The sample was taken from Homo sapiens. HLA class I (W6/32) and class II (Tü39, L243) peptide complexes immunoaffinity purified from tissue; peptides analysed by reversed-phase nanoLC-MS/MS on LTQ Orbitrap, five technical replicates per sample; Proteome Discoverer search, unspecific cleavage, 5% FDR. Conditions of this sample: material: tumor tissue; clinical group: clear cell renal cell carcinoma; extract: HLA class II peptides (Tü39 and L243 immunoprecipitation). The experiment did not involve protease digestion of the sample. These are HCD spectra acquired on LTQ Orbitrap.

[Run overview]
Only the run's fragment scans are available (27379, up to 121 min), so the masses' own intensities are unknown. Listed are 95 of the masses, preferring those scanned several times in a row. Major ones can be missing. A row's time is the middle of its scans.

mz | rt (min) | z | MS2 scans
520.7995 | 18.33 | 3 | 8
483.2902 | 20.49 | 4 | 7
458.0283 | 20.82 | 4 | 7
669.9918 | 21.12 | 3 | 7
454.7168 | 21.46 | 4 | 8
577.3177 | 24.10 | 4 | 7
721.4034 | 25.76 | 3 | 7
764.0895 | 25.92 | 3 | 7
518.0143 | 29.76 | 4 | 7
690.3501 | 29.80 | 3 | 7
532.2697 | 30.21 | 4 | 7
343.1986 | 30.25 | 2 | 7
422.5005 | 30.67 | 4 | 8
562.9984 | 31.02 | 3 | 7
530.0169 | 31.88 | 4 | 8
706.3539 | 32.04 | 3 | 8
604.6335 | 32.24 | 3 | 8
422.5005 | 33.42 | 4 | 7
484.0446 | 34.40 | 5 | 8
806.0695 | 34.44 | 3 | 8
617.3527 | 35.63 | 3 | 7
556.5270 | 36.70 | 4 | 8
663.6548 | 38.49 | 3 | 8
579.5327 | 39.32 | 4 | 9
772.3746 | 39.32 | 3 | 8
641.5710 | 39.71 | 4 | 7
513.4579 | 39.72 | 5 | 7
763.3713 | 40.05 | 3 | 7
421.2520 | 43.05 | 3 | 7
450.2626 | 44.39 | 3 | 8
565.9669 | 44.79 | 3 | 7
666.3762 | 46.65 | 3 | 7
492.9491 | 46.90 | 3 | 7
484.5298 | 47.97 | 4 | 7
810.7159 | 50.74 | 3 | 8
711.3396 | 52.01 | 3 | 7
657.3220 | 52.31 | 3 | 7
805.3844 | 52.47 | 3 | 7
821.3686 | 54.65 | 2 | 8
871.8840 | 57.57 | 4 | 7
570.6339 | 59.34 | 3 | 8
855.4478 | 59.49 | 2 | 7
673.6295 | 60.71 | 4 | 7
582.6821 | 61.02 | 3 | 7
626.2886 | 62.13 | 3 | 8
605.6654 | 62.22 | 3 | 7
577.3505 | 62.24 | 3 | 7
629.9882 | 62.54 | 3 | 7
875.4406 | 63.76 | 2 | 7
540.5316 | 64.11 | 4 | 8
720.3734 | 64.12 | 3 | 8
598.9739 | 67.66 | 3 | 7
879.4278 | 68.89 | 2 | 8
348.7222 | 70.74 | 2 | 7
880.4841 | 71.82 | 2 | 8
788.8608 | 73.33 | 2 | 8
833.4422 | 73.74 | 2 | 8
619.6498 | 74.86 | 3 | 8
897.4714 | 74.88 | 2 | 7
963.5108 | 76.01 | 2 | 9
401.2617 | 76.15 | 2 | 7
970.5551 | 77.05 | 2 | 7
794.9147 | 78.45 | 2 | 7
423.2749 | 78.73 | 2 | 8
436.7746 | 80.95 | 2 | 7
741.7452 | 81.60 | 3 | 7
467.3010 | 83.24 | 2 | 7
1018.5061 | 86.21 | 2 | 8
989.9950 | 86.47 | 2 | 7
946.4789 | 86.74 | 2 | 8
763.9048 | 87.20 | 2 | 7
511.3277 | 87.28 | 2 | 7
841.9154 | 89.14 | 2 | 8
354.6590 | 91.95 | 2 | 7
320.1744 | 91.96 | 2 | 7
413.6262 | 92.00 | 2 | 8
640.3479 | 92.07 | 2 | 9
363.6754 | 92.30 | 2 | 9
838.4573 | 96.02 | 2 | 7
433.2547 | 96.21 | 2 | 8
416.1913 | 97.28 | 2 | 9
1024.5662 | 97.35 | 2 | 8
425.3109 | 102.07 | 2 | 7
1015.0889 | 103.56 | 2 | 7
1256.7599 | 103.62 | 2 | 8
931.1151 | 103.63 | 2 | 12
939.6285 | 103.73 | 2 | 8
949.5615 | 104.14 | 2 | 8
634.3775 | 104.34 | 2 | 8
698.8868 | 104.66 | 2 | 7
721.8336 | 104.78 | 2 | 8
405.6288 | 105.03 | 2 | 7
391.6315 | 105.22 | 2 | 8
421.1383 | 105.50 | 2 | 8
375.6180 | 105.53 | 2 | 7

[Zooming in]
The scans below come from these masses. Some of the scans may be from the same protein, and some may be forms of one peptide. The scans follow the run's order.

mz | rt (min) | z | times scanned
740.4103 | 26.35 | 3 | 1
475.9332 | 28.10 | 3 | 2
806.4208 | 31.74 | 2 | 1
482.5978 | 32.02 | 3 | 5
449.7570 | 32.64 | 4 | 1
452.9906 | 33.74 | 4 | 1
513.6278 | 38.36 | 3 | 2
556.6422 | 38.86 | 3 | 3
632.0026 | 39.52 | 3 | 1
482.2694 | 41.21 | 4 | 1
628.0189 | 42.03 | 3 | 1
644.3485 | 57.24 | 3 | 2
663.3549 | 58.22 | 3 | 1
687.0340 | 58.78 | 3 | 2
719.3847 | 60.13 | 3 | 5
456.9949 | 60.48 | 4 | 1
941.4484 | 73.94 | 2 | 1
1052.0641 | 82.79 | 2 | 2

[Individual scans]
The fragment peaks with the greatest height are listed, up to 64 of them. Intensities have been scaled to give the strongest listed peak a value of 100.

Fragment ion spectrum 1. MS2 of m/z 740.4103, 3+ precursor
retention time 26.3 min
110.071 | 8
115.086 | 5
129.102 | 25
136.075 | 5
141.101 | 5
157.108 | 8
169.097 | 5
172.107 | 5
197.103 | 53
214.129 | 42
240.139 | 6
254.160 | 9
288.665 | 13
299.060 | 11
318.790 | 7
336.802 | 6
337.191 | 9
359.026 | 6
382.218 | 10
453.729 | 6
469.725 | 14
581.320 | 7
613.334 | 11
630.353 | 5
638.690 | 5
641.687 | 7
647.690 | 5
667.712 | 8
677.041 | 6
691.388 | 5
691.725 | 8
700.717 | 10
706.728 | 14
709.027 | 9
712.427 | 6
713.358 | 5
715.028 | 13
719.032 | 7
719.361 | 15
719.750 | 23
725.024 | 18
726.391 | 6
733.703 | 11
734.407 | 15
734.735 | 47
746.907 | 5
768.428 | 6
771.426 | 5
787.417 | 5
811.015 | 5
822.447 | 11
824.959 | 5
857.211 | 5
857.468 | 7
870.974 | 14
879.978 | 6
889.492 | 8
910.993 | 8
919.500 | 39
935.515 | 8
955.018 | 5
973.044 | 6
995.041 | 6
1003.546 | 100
Fragment matches: -
Putative IDs: no confident match

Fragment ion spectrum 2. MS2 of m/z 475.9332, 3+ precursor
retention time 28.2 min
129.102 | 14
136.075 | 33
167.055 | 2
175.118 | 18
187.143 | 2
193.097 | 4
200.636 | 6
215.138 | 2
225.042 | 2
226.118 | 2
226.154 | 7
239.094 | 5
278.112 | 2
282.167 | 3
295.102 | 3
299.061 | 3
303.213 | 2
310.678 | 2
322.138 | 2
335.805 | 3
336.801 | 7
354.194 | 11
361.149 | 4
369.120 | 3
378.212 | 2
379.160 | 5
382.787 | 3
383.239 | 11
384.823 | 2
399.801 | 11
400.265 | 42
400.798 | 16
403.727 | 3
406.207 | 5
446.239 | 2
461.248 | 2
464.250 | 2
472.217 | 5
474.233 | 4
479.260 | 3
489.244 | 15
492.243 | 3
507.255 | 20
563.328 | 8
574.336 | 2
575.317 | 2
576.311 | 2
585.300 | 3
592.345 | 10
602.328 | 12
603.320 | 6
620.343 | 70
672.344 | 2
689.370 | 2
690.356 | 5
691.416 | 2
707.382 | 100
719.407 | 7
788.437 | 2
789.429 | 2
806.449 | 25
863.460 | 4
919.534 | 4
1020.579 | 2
Fragment matches: 707.38: y6; 620.34: b6; 400.27: y3; 136.08: Y immonium; 507.26: b5; 175.12: y1; 489.24: b5-H2O; 602.33: b6-H2O; 383.24: y3-NH3; 354.19: y6++; 592.35: a6; 563.33: y4; 226.15: int(PK); 719.41: b7; 200.64: y3++; 690.36: y6-NH3; 406.21: b4; 379.16: int(GGYT); 919.53: y8; 863.46: b9; 403.73: b8++; 282.17: y4++; 479.26: a5; 378.21: a4; 303.21: y2; 278.11: int(GGY); 446.24: int(GYPK); 689.37: y6-H2O; 187.14: int(TL-CO); 691.42: a7; 1020.58: y9; 322.14: int(GYT); 226.12: b3-NH3; 215.14: int(TL)
Putative IDs:
  KGGYTLVSGYPKR, probability 99%

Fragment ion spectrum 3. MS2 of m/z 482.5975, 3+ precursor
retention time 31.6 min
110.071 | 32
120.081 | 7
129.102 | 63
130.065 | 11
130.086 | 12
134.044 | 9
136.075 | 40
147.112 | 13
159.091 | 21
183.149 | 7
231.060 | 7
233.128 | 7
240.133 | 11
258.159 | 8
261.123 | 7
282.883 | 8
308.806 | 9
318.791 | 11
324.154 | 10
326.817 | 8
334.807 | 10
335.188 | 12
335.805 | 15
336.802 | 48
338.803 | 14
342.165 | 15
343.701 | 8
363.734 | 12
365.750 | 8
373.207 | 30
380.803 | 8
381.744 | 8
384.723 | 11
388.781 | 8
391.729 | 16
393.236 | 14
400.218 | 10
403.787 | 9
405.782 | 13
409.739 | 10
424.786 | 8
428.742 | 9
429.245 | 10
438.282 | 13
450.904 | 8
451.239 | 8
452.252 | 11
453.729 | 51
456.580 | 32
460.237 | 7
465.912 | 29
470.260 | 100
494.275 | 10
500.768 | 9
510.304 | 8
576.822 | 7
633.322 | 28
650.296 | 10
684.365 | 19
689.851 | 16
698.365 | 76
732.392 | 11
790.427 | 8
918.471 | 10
Fragment matches: 470.26: y4; 129.10: y1-H2O; 136.08: Y immonium; 373.21: y3; 633.32: y5; 159.09: W immonium; 147.11: y1; 130.09: y1-NH3; 732.39: y6; 452.25: y4-H2O; 400.22: int(GDKV); 918.47: y7; 324.15: int(PPE); 429.25: b4; 510.30: b5-H2O
Putative IDs:
  KGDKVWVYPPEK, probability 99%

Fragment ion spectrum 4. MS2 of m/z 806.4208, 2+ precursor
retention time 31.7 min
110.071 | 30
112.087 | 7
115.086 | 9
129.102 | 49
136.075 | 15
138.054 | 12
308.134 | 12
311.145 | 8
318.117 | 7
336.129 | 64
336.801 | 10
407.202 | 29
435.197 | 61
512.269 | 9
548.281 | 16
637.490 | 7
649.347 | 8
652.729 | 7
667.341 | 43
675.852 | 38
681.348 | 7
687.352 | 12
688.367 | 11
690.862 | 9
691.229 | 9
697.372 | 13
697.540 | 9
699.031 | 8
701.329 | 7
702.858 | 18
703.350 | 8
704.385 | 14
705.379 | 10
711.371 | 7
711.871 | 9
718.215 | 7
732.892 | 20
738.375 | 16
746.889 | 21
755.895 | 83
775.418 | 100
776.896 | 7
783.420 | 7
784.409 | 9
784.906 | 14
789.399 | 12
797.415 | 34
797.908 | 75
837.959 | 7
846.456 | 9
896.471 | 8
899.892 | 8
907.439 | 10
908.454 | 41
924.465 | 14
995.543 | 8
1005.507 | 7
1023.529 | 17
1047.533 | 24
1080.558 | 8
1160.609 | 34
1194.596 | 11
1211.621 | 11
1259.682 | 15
Fragment matches: 797.91: precursor-NH3++; 336.13: b3; 435.20: b4; 667.34: b12-NH3++; 908.45: y9; 675.85: b12++; 1160.61: y11-NH3; 797.42: precursor-H2O++; 110.07: H immonium; 407.20: a4; 1047.53: y10-NH3; 746.89: b14++; 702.86: b13-NH3++; 1023.53: b9; 738.38: b14-NH3++; 548.28: b5; 1259.68: y12-NH3; 136.08: Y immonium; 704.39: b6; 924.47: b8; 687.35: b6-NH3; 308.13: a3; 688.37: y7; 1194.60: b11; 907.44: b8-NH3; 711.87: b13++ iso1; 512.27: b9++; 995.54: a9; 896.47: a8; 1080.56: b10; 711.37: b13++; 318.12: b3-H2O; 112.09: R-NH3 immonium
Putative IDs:
  [Gln->pyro-Glu]-QSHVIRGYVGNRAAT, probability 99%

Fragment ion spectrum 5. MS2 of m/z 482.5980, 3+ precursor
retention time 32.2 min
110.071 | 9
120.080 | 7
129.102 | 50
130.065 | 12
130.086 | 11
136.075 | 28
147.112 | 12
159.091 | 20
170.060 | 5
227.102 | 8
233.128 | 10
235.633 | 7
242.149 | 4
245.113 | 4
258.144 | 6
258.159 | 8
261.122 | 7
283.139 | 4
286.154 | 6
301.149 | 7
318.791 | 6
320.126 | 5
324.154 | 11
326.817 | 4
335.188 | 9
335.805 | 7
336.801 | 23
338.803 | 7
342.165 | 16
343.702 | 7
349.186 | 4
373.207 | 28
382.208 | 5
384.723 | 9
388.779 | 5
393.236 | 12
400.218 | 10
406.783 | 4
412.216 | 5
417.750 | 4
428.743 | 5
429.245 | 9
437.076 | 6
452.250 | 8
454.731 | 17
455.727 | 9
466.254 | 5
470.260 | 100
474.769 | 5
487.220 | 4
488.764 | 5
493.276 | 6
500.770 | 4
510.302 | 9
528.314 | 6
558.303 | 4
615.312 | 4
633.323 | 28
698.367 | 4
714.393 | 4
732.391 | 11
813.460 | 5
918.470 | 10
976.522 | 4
The same precursor as scan 3. Shared peaks include that scan's b4, y1, y3, y4, y5, y6 and y7.
Fragment matches: 470.26: y4; 129.10: y1-H2O; 136.08: Y immonium; 633.32: y5; 373.21: y3; 159.09: W immonium; 147.11: y1; 130.09: y1-NH3; 732.39: y6; 324.15: int(PPE); 233.13: int(YP-CO); 918.47: y7; 400.22: int(GDKV); 510.30: b5-H2O; 429.25: b4; 227.10: int(PE); 258.16: int(VW-CO); 452.25: y4-H2O; 261.12: int(YP); 235.63: y4++; 301.15: b3; 286.15: int(VW); 528.31: b5; 258.14: y2-H2O; 488.76: b8++; 813.46: b7; 412.22: b4-NH3; 714.39: b6; 615.31: y5-H2O; 283.14: b3-H2O; 487.22: int(YPPE); 976.52: b8; 349.19: b6-NH3++
Putative IDs:
  KGDKVWVYPPEK, probability 99%

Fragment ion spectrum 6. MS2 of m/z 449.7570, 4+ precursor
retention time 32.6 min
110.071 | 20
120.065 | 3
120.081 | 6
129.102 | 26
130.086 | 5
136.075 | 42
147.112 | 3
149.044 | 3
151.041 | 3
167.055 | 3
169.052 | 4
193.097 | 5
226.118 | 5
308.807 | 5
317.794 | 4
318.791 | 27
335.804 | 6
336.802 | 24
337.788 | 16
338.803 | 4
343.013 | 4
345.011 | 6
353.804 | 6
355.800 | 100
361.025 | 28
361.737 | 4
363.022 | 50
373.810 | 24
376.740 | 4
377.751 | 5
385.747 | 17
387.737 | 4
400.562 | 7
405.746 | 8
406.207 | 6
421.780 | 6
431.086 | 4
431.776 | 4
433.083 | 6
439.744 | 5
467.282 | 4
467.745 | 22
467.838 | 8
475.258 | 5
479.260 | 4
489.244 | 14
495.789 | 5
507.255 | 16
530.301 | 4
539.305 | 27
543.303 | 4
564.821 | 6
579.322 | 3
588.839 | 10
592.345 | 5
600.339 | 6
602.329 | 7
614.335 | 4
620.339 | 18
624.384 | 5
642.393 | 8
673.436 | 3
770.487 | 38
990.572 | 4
Relative to scan 2, this peptide measures about 370.22 Da heavier. The peaks in common include scan 2's b4, b5 and b6. Shifted by that mass, divided by the ion's charge: scan 2's y2 to 673.44 (y5 here), y3 to 770.49 (y6 here), y3++ to 385.75 (y6++ here), y4++ to 467.28 (y7++ here), y6++ to 539.31 (y9++ here).
Fragment matches: 136.08: Y immonium; 770.49: y6; 539.31: y9++; 129.10: y1-H2O; 620.34: b6; 385.75: y6++; 507.26: b5; 489.24: b5-H2O; 588.84: y10++; 602.33: b6-H2O; 406.21: b4; 226.12: b3-NH3; 495.79: y8++; 130.09: y1-NH3; 624.38: int(PKRLE); 592.35: a6; 990.57: y8; 467.28: y7++; 530.30: y9-H2O++; 479.26: a5; 376.74: y6-H2O++; 673.44: y5; 147.11: y1
Putative IDs:
  KGGYTLVSGYPKRLEK, probability 99%

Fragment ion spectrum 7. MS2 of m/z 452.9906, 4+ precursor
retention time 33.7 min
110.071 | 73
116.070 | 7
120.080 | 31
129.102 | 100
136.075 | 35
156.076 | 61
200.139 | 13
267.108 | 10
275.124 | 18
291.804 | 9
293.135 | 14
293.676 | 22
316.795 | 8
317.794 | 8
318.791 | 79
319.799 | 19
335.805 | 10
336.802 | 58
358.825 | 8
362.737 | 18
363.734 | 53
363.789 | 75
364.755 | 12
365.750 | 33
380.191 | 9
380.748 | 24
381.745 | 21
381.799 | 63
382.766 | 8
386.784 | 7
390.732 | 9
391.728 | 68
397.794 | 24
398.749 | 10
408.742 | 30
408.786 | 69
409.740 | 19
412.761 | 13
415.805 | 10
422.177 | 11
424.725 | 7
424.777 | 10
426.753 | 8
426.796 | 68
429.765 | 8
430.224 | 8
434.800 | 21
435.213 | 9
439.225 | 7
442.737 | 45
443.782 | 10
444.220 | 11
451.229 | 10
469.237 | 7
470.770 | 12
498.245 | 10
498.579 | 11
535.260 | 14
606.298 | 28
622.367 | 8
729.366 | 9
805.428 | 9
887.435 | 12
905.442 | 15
Fragment matches: 110.07: H immonium; 156.08: y1; 120.08: F immonium; 606.30: y5; 275.12: y2-H2O; 905.44: b8; 293.14: y2; 535.26: y4; 887.44: b8-H2O; 444.22: b8-H2O++; 422.18: y3; 805.43: y7; 729.37: b6-H2O
Putative IDs:
  EKRAFDSAVAKALEHH, probability 90%

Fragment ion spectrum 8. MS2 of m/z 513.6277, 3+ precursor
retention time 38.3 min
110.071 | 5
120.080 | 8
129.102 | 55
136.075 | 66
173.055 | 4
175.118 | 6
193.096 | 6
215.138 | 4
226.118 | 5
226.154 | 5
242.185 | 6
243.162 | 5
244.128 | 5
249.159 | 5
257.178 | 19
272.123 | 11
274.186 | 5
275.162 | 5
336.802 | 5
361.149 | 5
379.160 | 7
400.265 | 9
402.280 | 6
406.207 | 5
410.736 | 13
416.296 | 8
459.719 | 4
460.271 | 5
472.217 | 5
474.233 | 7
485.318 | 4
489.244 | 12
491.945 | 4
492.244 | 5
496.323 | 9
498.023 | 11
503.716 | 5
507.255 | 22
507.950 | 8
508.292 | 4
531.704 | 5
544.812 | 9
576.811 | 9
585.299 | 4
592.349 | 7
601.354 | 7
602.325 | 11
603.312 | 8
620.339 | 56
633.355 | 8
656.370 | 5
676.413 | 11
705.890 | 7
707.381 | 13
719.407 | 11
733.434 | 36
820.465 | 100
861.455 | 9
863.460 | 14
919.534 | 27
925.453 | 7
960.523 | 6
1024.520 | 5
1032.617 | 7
Compared with scan 2, this peptide measures about 113.08 Da heavier. The peaks in common include scan 2's b4, b5, b6, b7 and b9. Shifted by that mass, divided by the ion's charge: scan 2's y2 to 416.30 (y3 here), y3++ to 257.18 (y4++ here), y4 to 676.41 (y5 here), y6 to 820.47 (y7 here), y6++ to 410.74 (y7++ here).
Fragment matches: 820.47: y7; 136.08: Y immonium; 620.34: b6; 733.43: y6; 919.53: y8; 507.26: b5; 257.18: y4++; 863.46: b9; 410.74: y7++; 489.24: b5-H2O; 602.33: b6-H2O; 676.41: y5; 719.41: b7; 496.32: y4-NH3; 507.95: precursor-NH3+++; 603.31: b6-NH3; 416.30: y3; 705.89: y13++; 1032.62: y9; 379.16: int(GGYT); 226.15: int(PK); 226.12: b3-NH3; 460.27: y8++; 244.13: int(VSG); 406.21: b4; 215.14: int(TL)
Putative IDs:
  KGGYTLVSGYPKRL, probability 99%
Probable co-eluting peptide: DGVIKVFNDM[Oxidation]KVR, charge 3, m/z 512.94; its peaks: 173.06: b2; 175.12: y1; 272.12: b3; 274.19: y2; 402.28: y3; 925.45: y7; 1024.52: y8

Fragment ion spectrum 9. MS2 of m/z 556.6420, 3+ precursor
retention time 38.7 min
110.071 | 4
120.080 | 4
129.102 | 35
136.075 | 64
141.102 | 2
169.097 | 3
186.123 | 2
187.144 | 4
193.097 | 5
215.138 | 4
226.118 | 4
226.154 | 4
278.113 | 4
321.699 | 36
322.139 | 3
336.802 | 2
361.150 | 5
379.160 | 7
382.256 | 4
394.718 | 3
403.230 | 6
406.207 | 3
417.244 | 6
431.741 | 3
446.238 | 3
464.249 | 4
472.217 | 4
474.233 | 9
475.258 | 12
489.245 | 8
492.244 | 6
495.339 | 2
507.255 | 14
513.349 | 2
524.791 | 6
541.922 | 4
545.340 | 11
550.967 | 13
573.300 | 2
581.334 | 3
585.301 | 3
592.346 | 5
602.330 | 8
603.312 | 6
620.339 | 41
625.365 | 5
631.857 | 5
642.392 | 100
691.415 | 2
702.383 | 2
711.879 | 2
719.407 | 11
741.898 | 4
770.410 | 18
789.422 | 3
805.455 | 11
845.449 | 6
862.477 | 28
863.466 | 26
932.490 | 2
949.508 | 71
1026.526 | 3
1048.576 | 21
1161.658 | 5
Compared with scan 6, this peptide measures about 128.09 Da lighter. The peaks in common include that scan's b4, b5 and b6. Moved by the same mass, divided by the ion's charge: that scan's y5 to 545.34 (y4 here), y6 to 642.39 (y5 here), y6++ to 321.70 (y5++ here), y7++ to 403.23 (y6++ here), y8 to 862.48 (y7 here).
Fragment matches: 642.39: y5; 949.51: y8; 136.08: Y immonium; 620.34: b6; 321.70: y5++; 862.48: y7; 863.47: b9; 1048.58: y9; 770.41: y14++; 507.26: b5; 550.97: precursor-NH3+++; 475.26: y8++; 545.34: y4; 805.46: y6; 719.41: b7; 489.25: b5-H2O; 602.33: b6-H2O; 379.16: int(GGYT); 603.31: b6-NH3; 524.79: y9++; 845.45: b9-H2O; 417.24: y3; 403.23: y6++; 592.35: a6; 625.37: y5-NH3; 631.86: y11++; 1161.66: y10; 187.14: int(TL-CO); 226.12: b3-NH3; 741.90: y13++; 226.15: int(PK); 215.14: int(TL); 278.11: int(GGY); 382.26: int(PKR); 169.10: b2-NH3; 406.21: b4; 394.72: b8-H2O++; 581.33: y10++; 431.74: y7++; 1026.53: b10; 322.14: int(GYT); 446.24: int(GYPK); 932.49: y8-NH3; 186.12: b2; 691.42: a7; 495.34: int(PKRL); 702.38: b7-NH3
Putative IDs:
  KGGYTLVSGYPKRLE, probability 99%

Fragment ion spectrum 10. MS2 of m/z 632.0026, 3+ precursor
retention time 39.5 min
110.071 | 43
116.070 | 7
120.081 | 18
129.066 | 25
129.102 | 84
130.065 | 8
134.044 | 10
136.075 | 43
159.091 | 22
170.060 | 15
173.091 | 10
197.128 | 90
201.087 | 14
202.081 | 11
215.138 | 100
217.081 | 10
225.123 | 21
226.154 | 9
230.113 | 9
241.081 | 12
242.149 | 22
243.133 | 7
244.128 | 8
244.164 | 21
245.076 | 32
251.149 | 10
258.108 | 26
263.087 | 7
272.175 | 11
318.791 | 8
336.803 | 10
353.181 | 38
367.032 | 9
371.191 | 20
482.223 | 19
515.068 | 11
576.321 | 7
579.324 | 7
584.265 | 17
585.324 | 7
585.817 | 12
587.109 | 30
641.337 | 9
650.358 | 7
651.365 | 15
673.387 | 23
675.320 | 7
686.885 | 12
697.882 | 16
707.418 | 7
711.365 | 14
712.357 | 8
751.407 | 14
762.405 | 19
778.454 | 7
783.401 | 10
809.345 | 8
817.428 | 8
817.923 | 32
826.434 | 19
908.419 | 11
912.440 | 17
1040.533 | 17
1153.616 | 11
Fragment matches: 215.14: a2; 110.07: H immonium; 353.18: b3-H2O; 817.92: y14-NH3++; 245.08: y2-H2O; 258.11: int(QE); 242.15: int(IQ); 225.12: b2-H2O; 371.19: b3; 762.41: y13++; 826.43: y14++; 482.22: b4-H2O; 1040.53: y9; 912.44: y8; 584.27: y5; 697.88: y12++; 201.09: int(EA); 1153.62: y10; 251.15: int(HI); 783.40: y7; 134.04: y1; 173.09: int(EA-CO); 641.34: y11++; 230.11: int(QE-CO); 712.36: y6; 817.43: y14-H2O++; 243.13: b2; 263.09: y2
Putative IDs:
  EIQEIQLKEAKHIAED, probability 99%

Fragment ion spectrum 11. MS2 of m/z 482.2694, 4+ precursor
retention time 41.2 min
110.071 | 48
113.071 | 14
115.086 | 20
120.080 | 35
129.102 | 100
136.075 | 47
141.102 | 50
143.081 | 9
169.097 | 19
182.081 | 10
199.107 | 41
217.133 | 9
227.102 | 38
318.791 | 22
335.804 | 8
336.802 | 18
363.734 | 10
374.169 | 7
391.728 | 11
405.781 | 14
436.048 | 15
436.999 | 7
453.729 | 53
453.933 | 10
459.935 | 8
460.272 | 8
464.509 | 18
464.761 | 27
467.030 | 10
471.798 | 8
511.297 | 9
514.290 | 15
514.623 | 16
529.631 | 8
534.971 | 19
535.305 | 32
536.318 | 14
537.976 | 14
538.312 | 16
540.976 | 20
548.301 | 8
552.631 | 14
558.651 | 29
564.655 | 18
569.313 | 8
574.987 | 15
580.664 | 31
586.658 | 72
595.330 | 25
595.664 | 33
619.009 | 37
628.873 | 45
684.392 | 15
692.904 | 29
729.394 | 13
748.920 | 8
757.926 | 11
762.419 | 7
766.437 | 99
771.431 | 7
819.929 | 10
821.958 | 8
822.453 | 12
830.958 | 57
Fragment matches: 766.44: y13++; 586.66: y15+++; 830.96: y14++; 141.10: a2; 628.87: y11++; 619.01: y16+++; 120.08: F immonium; 692.90: y12++; 464.76: y16++++ iso1; 169.10: b2; 464.51: y16++++; 684.39: y12-NH3++; 536.32: y9++; 822.45: y14-H2O++ iso1; 757.93: y13-NH3++; 511.30: y13+++; 471.80: y8++; 821.96: y14-H2O++; 374.17: int(PEF)
Putative IDs:
  APPEFQGKEAIRIRNVT, probability 99%

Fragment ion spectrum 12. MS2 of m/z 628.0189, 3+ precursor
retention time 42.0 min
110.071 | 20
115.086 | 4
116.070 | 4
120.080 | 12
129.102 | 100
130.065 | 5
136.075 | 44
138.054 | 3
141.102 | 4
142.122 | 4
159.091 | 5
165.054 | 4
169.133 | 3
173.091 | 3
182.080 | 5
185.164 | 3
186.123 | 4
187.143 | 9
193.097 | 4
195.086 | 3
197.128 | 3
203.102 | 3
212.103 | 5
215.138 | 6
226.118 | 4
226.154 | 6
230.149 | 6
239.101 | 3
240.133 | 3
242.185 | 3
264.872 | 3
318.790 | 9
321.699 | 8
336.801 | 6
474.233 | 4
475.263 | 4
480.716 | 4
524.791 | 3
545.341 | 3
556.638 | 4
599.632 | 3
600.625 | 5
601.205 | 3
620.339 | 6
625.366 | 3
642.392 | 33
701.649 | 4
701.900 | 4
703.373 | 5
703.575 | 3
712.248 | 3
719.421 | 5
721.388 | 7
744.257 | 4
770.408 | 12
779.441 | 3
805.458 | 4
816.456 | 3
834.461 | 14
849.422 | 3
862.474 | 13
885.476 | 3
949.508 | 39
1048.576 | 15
Relative to scan 9, this peptide measures about 214.13 Da heavier. Shared peaks include scan 9's y5++, y6, y7, y8, y8++, y9, y9++ and y14++. Moved by the same mass: that scan's b4 to 620.34 (b6 here), b5 to 721.39 (b7 here), b6 to 834.46 (b8 here).
Fragment matches: 136.08: Y immonium; 949.51: y8; 642.39: y5; 1048.58: y9; 834.46: b8; 862.47: y7; 770.41: y14++; 187.14: a2; 321.70: y5++; 721.39: b7; 620.34: b6; 226.15: int(PK); 215.14: b2; 230.15: int(TK); 703.37: b7-H2O; 805.46: y6; 556.64: y15+++; 475.26: y8++; 186.12: int(KG); 625.37: y5-NH3; 545.34: y4; 816.46: b8-H2O; 197.13: b2-H2O; 524.79: y9++
Putative IDs:
  LTKGGYTLVSGYPKRLE, probability 99%

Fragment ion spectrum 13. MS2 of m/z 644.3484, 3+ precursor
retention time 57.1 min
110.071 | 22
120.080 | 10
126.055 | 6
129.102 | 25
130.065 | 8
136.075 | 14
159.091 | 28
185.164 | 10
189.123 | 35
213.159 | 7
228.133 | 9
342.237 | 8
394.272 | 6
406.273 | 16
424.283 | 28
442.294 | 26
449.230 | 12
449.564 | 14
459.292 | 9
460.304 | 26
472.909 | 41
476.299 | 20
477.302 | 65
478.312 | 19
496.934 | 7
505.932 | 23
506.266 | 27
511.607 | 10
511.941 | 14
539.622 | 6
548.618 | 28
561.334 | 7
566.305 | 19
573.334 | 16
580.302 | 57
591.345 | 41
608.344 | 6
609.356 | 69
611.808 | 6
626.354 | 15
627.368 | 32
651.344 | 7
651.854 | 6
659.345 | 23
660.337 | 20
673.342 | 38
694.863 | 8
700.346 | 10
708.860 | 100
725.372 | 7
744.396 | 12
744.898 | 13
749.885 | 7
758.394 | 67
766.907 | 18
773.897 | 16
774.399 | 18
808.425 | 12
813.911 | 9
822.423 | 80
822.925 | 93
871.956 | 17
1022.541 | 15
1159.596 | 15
Fragment matches: 708.86: b12++; 822.93: b14++ iso1; 822.42: b14++; 758.39: b13++; 580.30: b10++; 673.34: b11++; 189.12: y2; 159.09: W immonium; 110.07: H immonium; 871.96: b15++; 1159.60: b10; 1022.54: b9; 136.08: Y immonium; 700.35: b12-NH3++; 813.91: b14-NH3++; 749.89: b13-NH3++
Putative IDs:
  PPPRPVYTNHWAVQVLG, probability 90%

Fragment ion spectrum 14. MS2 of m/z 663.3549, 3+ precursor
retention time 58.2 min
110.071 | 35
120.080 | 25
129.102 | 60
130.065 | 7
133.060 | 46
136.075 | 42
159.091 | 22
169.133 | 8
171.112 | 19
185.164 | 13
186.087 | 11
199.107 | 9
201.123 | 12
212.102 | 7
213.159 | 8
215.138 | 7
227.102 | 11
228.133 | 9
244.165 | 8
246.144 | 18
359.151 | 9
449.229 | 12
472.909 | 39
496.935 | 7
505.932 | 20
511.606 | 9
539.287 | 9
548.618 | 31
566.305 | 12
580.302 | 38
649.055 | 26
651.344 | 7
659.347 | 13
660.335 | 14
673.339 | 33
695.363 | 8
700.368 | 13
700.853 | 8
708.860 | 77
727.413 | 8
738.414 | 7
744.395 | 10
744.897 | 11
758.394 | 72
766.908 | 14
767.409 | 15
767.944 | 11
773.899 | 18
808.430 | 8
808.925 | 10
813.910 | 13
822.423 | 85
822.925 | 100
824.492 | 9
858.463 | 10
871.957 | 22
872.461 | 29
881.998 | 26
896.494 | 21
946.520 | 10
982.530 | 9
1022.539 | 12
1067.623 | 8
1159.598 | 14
Against scan 13, this peptide measures about 57.02 Da heavier. The peaks in common include that scan's b9, b10, b10++, b11++, b12++, b13++, b14++ and b15++. Shifted by that mass: scan 13's y2 to 246.14 (y3 here).
Fragment matches: 822.93: b14++ iso1; 822.42: b14++; 708.86: b12++; 758.39: b13++; 133.06: y2; 136.08: Y immonium; 580.30: b10++; 110.07: H immonium; 673.34: b11++; 872.46: b15++ iso1; 159.09: W immonium; 871.96: b15++; 171.11: int(AV); 246.14: y3; 1159.60: b10; 185.16: int(VL-CO); 813.91: b14-NH3++; 1022.54: b9; 228.13: y3-H2O; 213.16: int(VL)
Putative IDs:
  PPPRPVYTNHWAVQVLGG, probability 90%

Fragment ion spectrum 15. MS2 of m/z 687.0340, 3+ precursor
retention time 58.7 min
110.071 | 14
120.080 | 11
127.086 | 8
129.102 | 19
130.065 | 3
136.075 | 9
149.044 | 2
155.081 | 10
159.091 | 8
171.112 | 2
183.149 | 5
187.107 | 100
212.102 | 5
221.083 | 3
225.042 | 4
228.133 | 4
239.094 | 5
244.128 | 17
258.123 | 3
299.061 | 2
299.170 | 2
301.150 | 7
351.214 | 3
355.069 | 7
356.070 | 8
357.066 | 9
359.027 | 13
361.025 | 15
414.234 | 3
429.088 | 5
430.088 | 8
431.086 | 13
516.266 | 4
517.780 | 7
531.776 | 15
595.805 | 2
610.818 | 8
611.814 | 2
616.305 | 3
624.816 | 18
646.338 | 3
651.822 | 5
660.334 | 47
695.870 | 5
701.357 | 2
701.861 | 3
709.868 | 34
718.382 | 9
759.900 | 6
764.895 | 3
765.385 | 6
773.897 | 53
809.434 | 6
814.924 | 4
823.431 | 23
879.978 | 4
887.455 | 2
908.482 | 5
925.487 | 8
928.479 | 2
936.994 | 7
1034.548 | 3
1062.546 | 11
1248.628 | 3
Fragment matches: 187.11: y2; 773.90: b13++; 660.33: b11++; 709.87: b12++; 823.43: b14++; 624.82: b10++; 244.13: y3; 531.78: b9++; 110.07: H immonium; 1062.55: b9; 155.08: int(GP); 136.08: Y immonium; 127.09: int(GP-CO); 925.49: b8; 159.09: W immonium; 936.99: b17++; 301.15: y4; 765.39: b13-NH3++; 651.82: b11-NH3++; 212.10: int(GGP); 908.48: b16++; 228.13: int(VQ); 814.92: b14-NH3++; 879.98: b15++; 414.23: y5; 1034.55: a9; 701.86: b12-NH3++ iso1; 258.12: int(WA); 1248.63: b10; 764.90: b13-H2O++; 351.21: b3; 616.31: b10-NH3++; 928.48: b17-NH3++; 701.36: b12-NH3++; 299.17: int(AVQ); 171.11: int(AV)
Putative IDs:
  PPRPVYTNHWAVQVLGGPA, probability 98%

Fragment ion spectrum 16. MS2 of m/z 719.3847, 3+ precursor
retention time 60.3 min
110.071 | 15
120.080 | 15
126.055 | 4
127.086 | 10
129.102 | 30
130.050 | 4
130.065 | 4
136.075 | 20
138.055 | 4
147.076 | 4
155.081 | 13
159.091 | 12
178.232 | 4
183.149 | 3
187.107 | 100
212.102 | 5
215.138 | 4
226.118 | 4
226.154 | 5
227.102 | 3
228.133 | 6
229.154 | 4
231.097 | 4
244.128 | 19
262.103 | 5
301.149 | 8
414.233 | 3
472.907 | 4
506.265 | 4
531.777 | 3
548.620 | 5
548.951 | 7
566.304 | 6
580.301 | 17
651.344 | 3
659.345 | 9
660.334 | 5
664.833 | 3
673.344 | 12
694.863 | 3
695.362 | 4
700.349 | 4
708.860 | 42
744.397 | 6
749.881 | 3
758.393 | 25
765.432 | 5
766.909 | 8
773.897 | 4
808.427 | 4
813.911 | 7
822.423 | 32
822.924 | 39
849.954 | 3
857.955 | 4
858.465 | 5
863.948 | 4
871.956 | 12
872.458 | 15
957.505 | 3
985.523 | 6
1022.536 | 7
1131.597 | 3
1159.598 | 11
Compared with scan 15, the neutral mass is about 97.05 Da heavier. Shared peaks include that scan's y2, y3, y4 and y5. Shifted by that mass, divided by the ion's charge: that scan's b8 to 1022.54 (b9 here), b9 to 1159.60 (b10 here), b9++ to 580.30 (b10++ here), b10++ to 673.34 (b11++ here), b11++ to 708.86 (b12++ here).
Fragment matches: 187.11: y2; 708.86: b12++; 822.92: b14++ iso1; 822.42: b14++; 758.39: b13++; 136.08: Y immonium; 244.13: y3; 580.30: b10++; 110.07: H immonium; 872.46: b15++ iso1; 155.08: int(GP); 159.09: W immonium; 673.34: b11++; 871.96: b15++; 1159.60: b10; 127.09: int(GP-CO); 301.15: y4; 1022.54: b9; 813.91: b14-NH3++; 228.13: int(VQ); 985.52: b18++; 212.10: int(GGP); 700.35: b12-NH3++; 226.12: y3-H2O; 1131.60: a10; 414.23: y5; 664.83: b11-NH3++; 749.88: b13-NH3++
Putative IDs:
  PPPRPVYTNHWAVQVLGGPA, probability 99%

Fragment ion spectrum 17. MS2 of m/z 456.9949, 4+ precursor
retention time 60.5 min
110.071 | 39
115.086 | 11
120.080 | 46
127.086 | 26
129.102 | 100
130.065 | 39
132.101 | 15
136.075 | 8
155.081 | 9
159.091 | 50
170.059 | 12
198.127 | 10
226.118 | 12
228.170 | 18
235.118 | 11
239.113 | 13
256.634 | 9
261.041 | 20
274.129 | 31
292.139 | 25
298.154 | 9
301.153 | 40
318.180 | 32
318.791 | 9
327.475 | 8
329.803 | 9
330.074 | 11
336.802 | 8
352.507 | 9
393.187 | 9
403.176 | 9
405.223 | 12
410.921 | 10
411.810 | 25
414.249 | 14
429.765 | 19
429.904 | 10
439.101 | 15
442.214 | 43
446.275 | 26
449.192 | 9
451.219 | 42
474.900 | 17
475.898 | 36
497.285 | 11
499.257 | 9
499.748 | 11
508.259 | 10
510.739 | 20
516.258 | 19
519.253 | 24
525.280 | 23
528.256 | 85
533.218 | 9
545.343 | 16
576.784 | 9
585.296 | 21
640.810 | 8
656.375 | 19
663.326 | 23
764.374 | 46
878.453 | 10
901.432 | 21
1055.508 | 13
Fragment matches: 528.26: b9++; 159.09: W immonium; 120.08: F immonium; 110.07: H immonium; 318.18: y2; 274.13: b3-H2O; 446.28: y3; 127.09: a2; 292.14: b3; 519.25: b9-H2O++; 516.26: int(LRMD); 656.38: y5-NH3; 545.34: y4; 132.10: y1; 414.25: int(VKW); 1055.51: b9; 405.22: b7++; 576.78: b10++; 403.18: int(RMD); 155.08: b2; 393.19: b4; 352.51: b9+++; 640.81: b11++
Putative IDs:
  GPHTFLRMDPQVKWL, probability 99%

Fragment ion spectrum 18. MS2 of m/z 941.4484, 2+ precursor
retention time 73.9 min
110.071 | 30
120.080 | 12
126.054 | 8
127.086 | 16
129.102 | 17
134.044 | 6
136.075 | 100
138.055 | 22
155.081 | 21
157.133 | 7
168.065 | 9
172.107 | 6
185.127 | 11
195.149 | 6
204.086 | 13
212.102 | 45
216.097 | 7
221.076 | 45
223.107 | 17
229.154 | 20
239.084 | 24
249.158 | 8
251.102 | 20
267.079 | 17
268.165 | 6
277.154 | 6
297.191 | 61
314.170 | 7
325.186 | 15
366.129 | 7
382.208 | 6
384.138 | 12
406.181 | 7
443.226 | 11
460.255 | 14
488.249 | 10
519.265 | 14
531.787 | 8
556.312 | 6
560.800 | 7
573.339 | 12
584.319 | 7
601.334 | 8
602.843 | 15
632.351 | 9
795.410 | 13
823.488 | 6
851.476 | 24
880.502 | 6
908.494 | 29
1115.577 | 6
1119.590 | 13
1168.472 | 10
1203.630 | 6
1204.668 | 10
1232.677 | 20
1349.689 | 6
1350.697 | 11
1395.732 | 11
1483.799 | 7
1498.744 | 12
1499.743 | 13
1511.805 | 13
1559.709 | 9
Fragment matches: 136.08: Y immonium; 297.19: a4; 221.08: y2; 212.10: b3; 110.07: H immonium; 908.49: b9; 851.48: b8; 239.08: int(YC-CO); 155.08: b2; 251.10: int(YS); 1232.68: b12; 267.08: int(YC); 223.11: int(YS-CO); 127.09: a2; 325.19: b4; 460.26: a5; 1119.59: b11; 1499.74: b14 iso1; 573.34: a6; 384.14: y3; 1498.74: b14; 1395.73: b13; 488.25: b5; 1168.47: y10; 601.33: b6; 249.16: int(LY-CO); 366.13: y3-H2O; 406.18: int(HGPN); 268.17: int(PGL); 382.21: int(GPNL); 277.15: int(LY); 880.50: a9; 134.04: y1
Putative IDs:
  GPGLYLIHGPNLYCYSD, probability 99%

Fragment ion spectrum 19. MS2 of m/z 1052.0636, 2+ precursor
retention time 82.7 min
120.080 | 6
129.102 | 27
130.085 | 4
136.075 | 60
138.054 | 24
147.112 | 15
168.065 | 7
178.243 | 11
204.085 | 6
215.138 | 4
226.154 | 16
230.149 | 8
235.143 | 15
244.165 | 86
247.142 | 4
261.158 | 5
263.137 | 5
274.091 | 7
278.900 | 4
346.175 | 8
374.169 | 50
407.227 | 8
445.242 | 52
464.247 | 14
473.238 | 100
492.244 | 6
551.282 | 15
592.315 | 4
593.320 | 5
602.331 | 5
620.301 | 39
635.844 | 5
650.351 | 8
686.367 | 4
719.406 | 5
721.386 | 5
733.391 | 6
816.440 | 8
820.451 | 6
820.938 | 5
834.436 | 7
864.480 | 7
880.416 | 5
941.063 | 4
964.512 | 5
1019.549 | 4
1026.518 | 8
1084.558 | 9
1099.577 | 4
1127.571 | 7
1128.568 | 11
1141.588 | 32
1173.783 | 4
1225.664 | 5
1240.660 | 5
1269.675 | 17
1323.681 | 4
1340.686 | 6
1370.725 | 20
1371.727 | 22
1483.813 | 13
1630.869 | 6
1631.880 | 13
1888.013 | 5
Fragment matches: 473.24: b4; 244.17: y2; 136.08: Y immonium; 445.24: a4; 374.17: b3; 620.30: b5; 1141.59: y11; 129.10: y1-H2O; 1371.73: y13 iso1; 1370.73: y13; 1269.68: y12; 226.15: y2-H2O; 551.28: y5; 147.11: y1; 235.14: int(VY-CO); 464.25: y4; 1483.81: y14; 1084.56: y10; 407.23: y3; 230.15: int(TK); 346.18: a3; 650.35: y6; 864.48: y8; 834.44: b7; 1630.87: y15; 120.08: F immonium; 733.39: b6; 1340.69: b12; 263.14: int(VY); 261.16: int(FL); 215.14: int(LT); 1019.55: b9; 130.09: y1-NH3; 247.14: int(VF)
Putative IDs:
  [Gln->pyro-Glu]-QVYVFLTKGGYTLVSGYPK, probability 99%

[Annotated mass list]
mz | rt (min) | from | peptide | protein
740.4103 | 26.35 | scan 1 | unknown | -
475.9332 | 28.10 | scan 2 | KGGYTLVSGYPKR | HPX
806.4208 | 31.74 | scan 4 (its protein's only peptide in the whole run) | [Gln->pyro-Glu]-QSHVIRGYVGNRAAT | PDXK (rests on one peptide)
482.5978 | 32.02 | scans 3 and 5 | KGDKVWVYPPEK | HPX
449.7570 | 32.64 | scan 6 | KGGYTLVSGYPKRLEK | HPX
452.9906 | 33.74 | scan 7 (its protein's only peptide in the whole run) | EKRAFDSAVAKALEHH | IMMT (rests on one peptide)
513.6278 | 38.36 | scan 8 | KGGYTLVSGYPKRL | HPX
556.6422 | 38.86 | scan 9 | KGGYTLVSGYPKRLE | HPX
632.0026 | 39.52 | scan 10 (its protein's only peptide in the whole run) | EIQEIQLKEAKHIAED | TPM1 (rests on one peptide)
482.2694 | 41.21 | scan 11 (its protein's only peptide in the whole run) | APPEFQGKEAIRIRNVT | ABCA8 (rests on one peptide)
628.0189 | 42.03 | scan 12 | LTKGGYTLVSGYPKRLE | HPX
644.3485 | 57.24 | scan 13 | PPPRPVYTNHWAVQVLG | PCSK6
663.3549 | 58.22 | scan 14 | PPPRPVYTNHWAVQVLGG | PCSK6
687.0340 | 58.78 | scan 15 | PPRPVYTNHWAVQVLGGPA | PCSK6
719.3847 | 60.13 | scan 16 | PPPRPVYTNHWAVQVLGGPA | PCSK6
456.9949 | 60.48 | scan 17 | GPHTFLRMDPQVKWL | PCSK6
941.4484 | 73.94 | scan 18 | GPGLYLIHGPNLYCYSD | HPX
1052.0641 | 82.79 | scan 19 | [Gln->pyro-Glu]-QVYVFLTKGGYTLVSGYPK | HPX

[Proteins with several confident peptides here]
- Scans 2, 3, 5, 6, 8, 9, 12, 18 and 19: 8 peptides of Hemopexin (HPX, P02790). These scans cover residues 112-123, 325-347 and 422-438 of its 462 residues.
- Scans 13, 14, 15, 16 and 17: 5 peptides of Proprotein convertase subtilisin/kexin type 6 (PCSK6, P29122). These scans cover residues 64-83 and 124-138 of its 969 residues.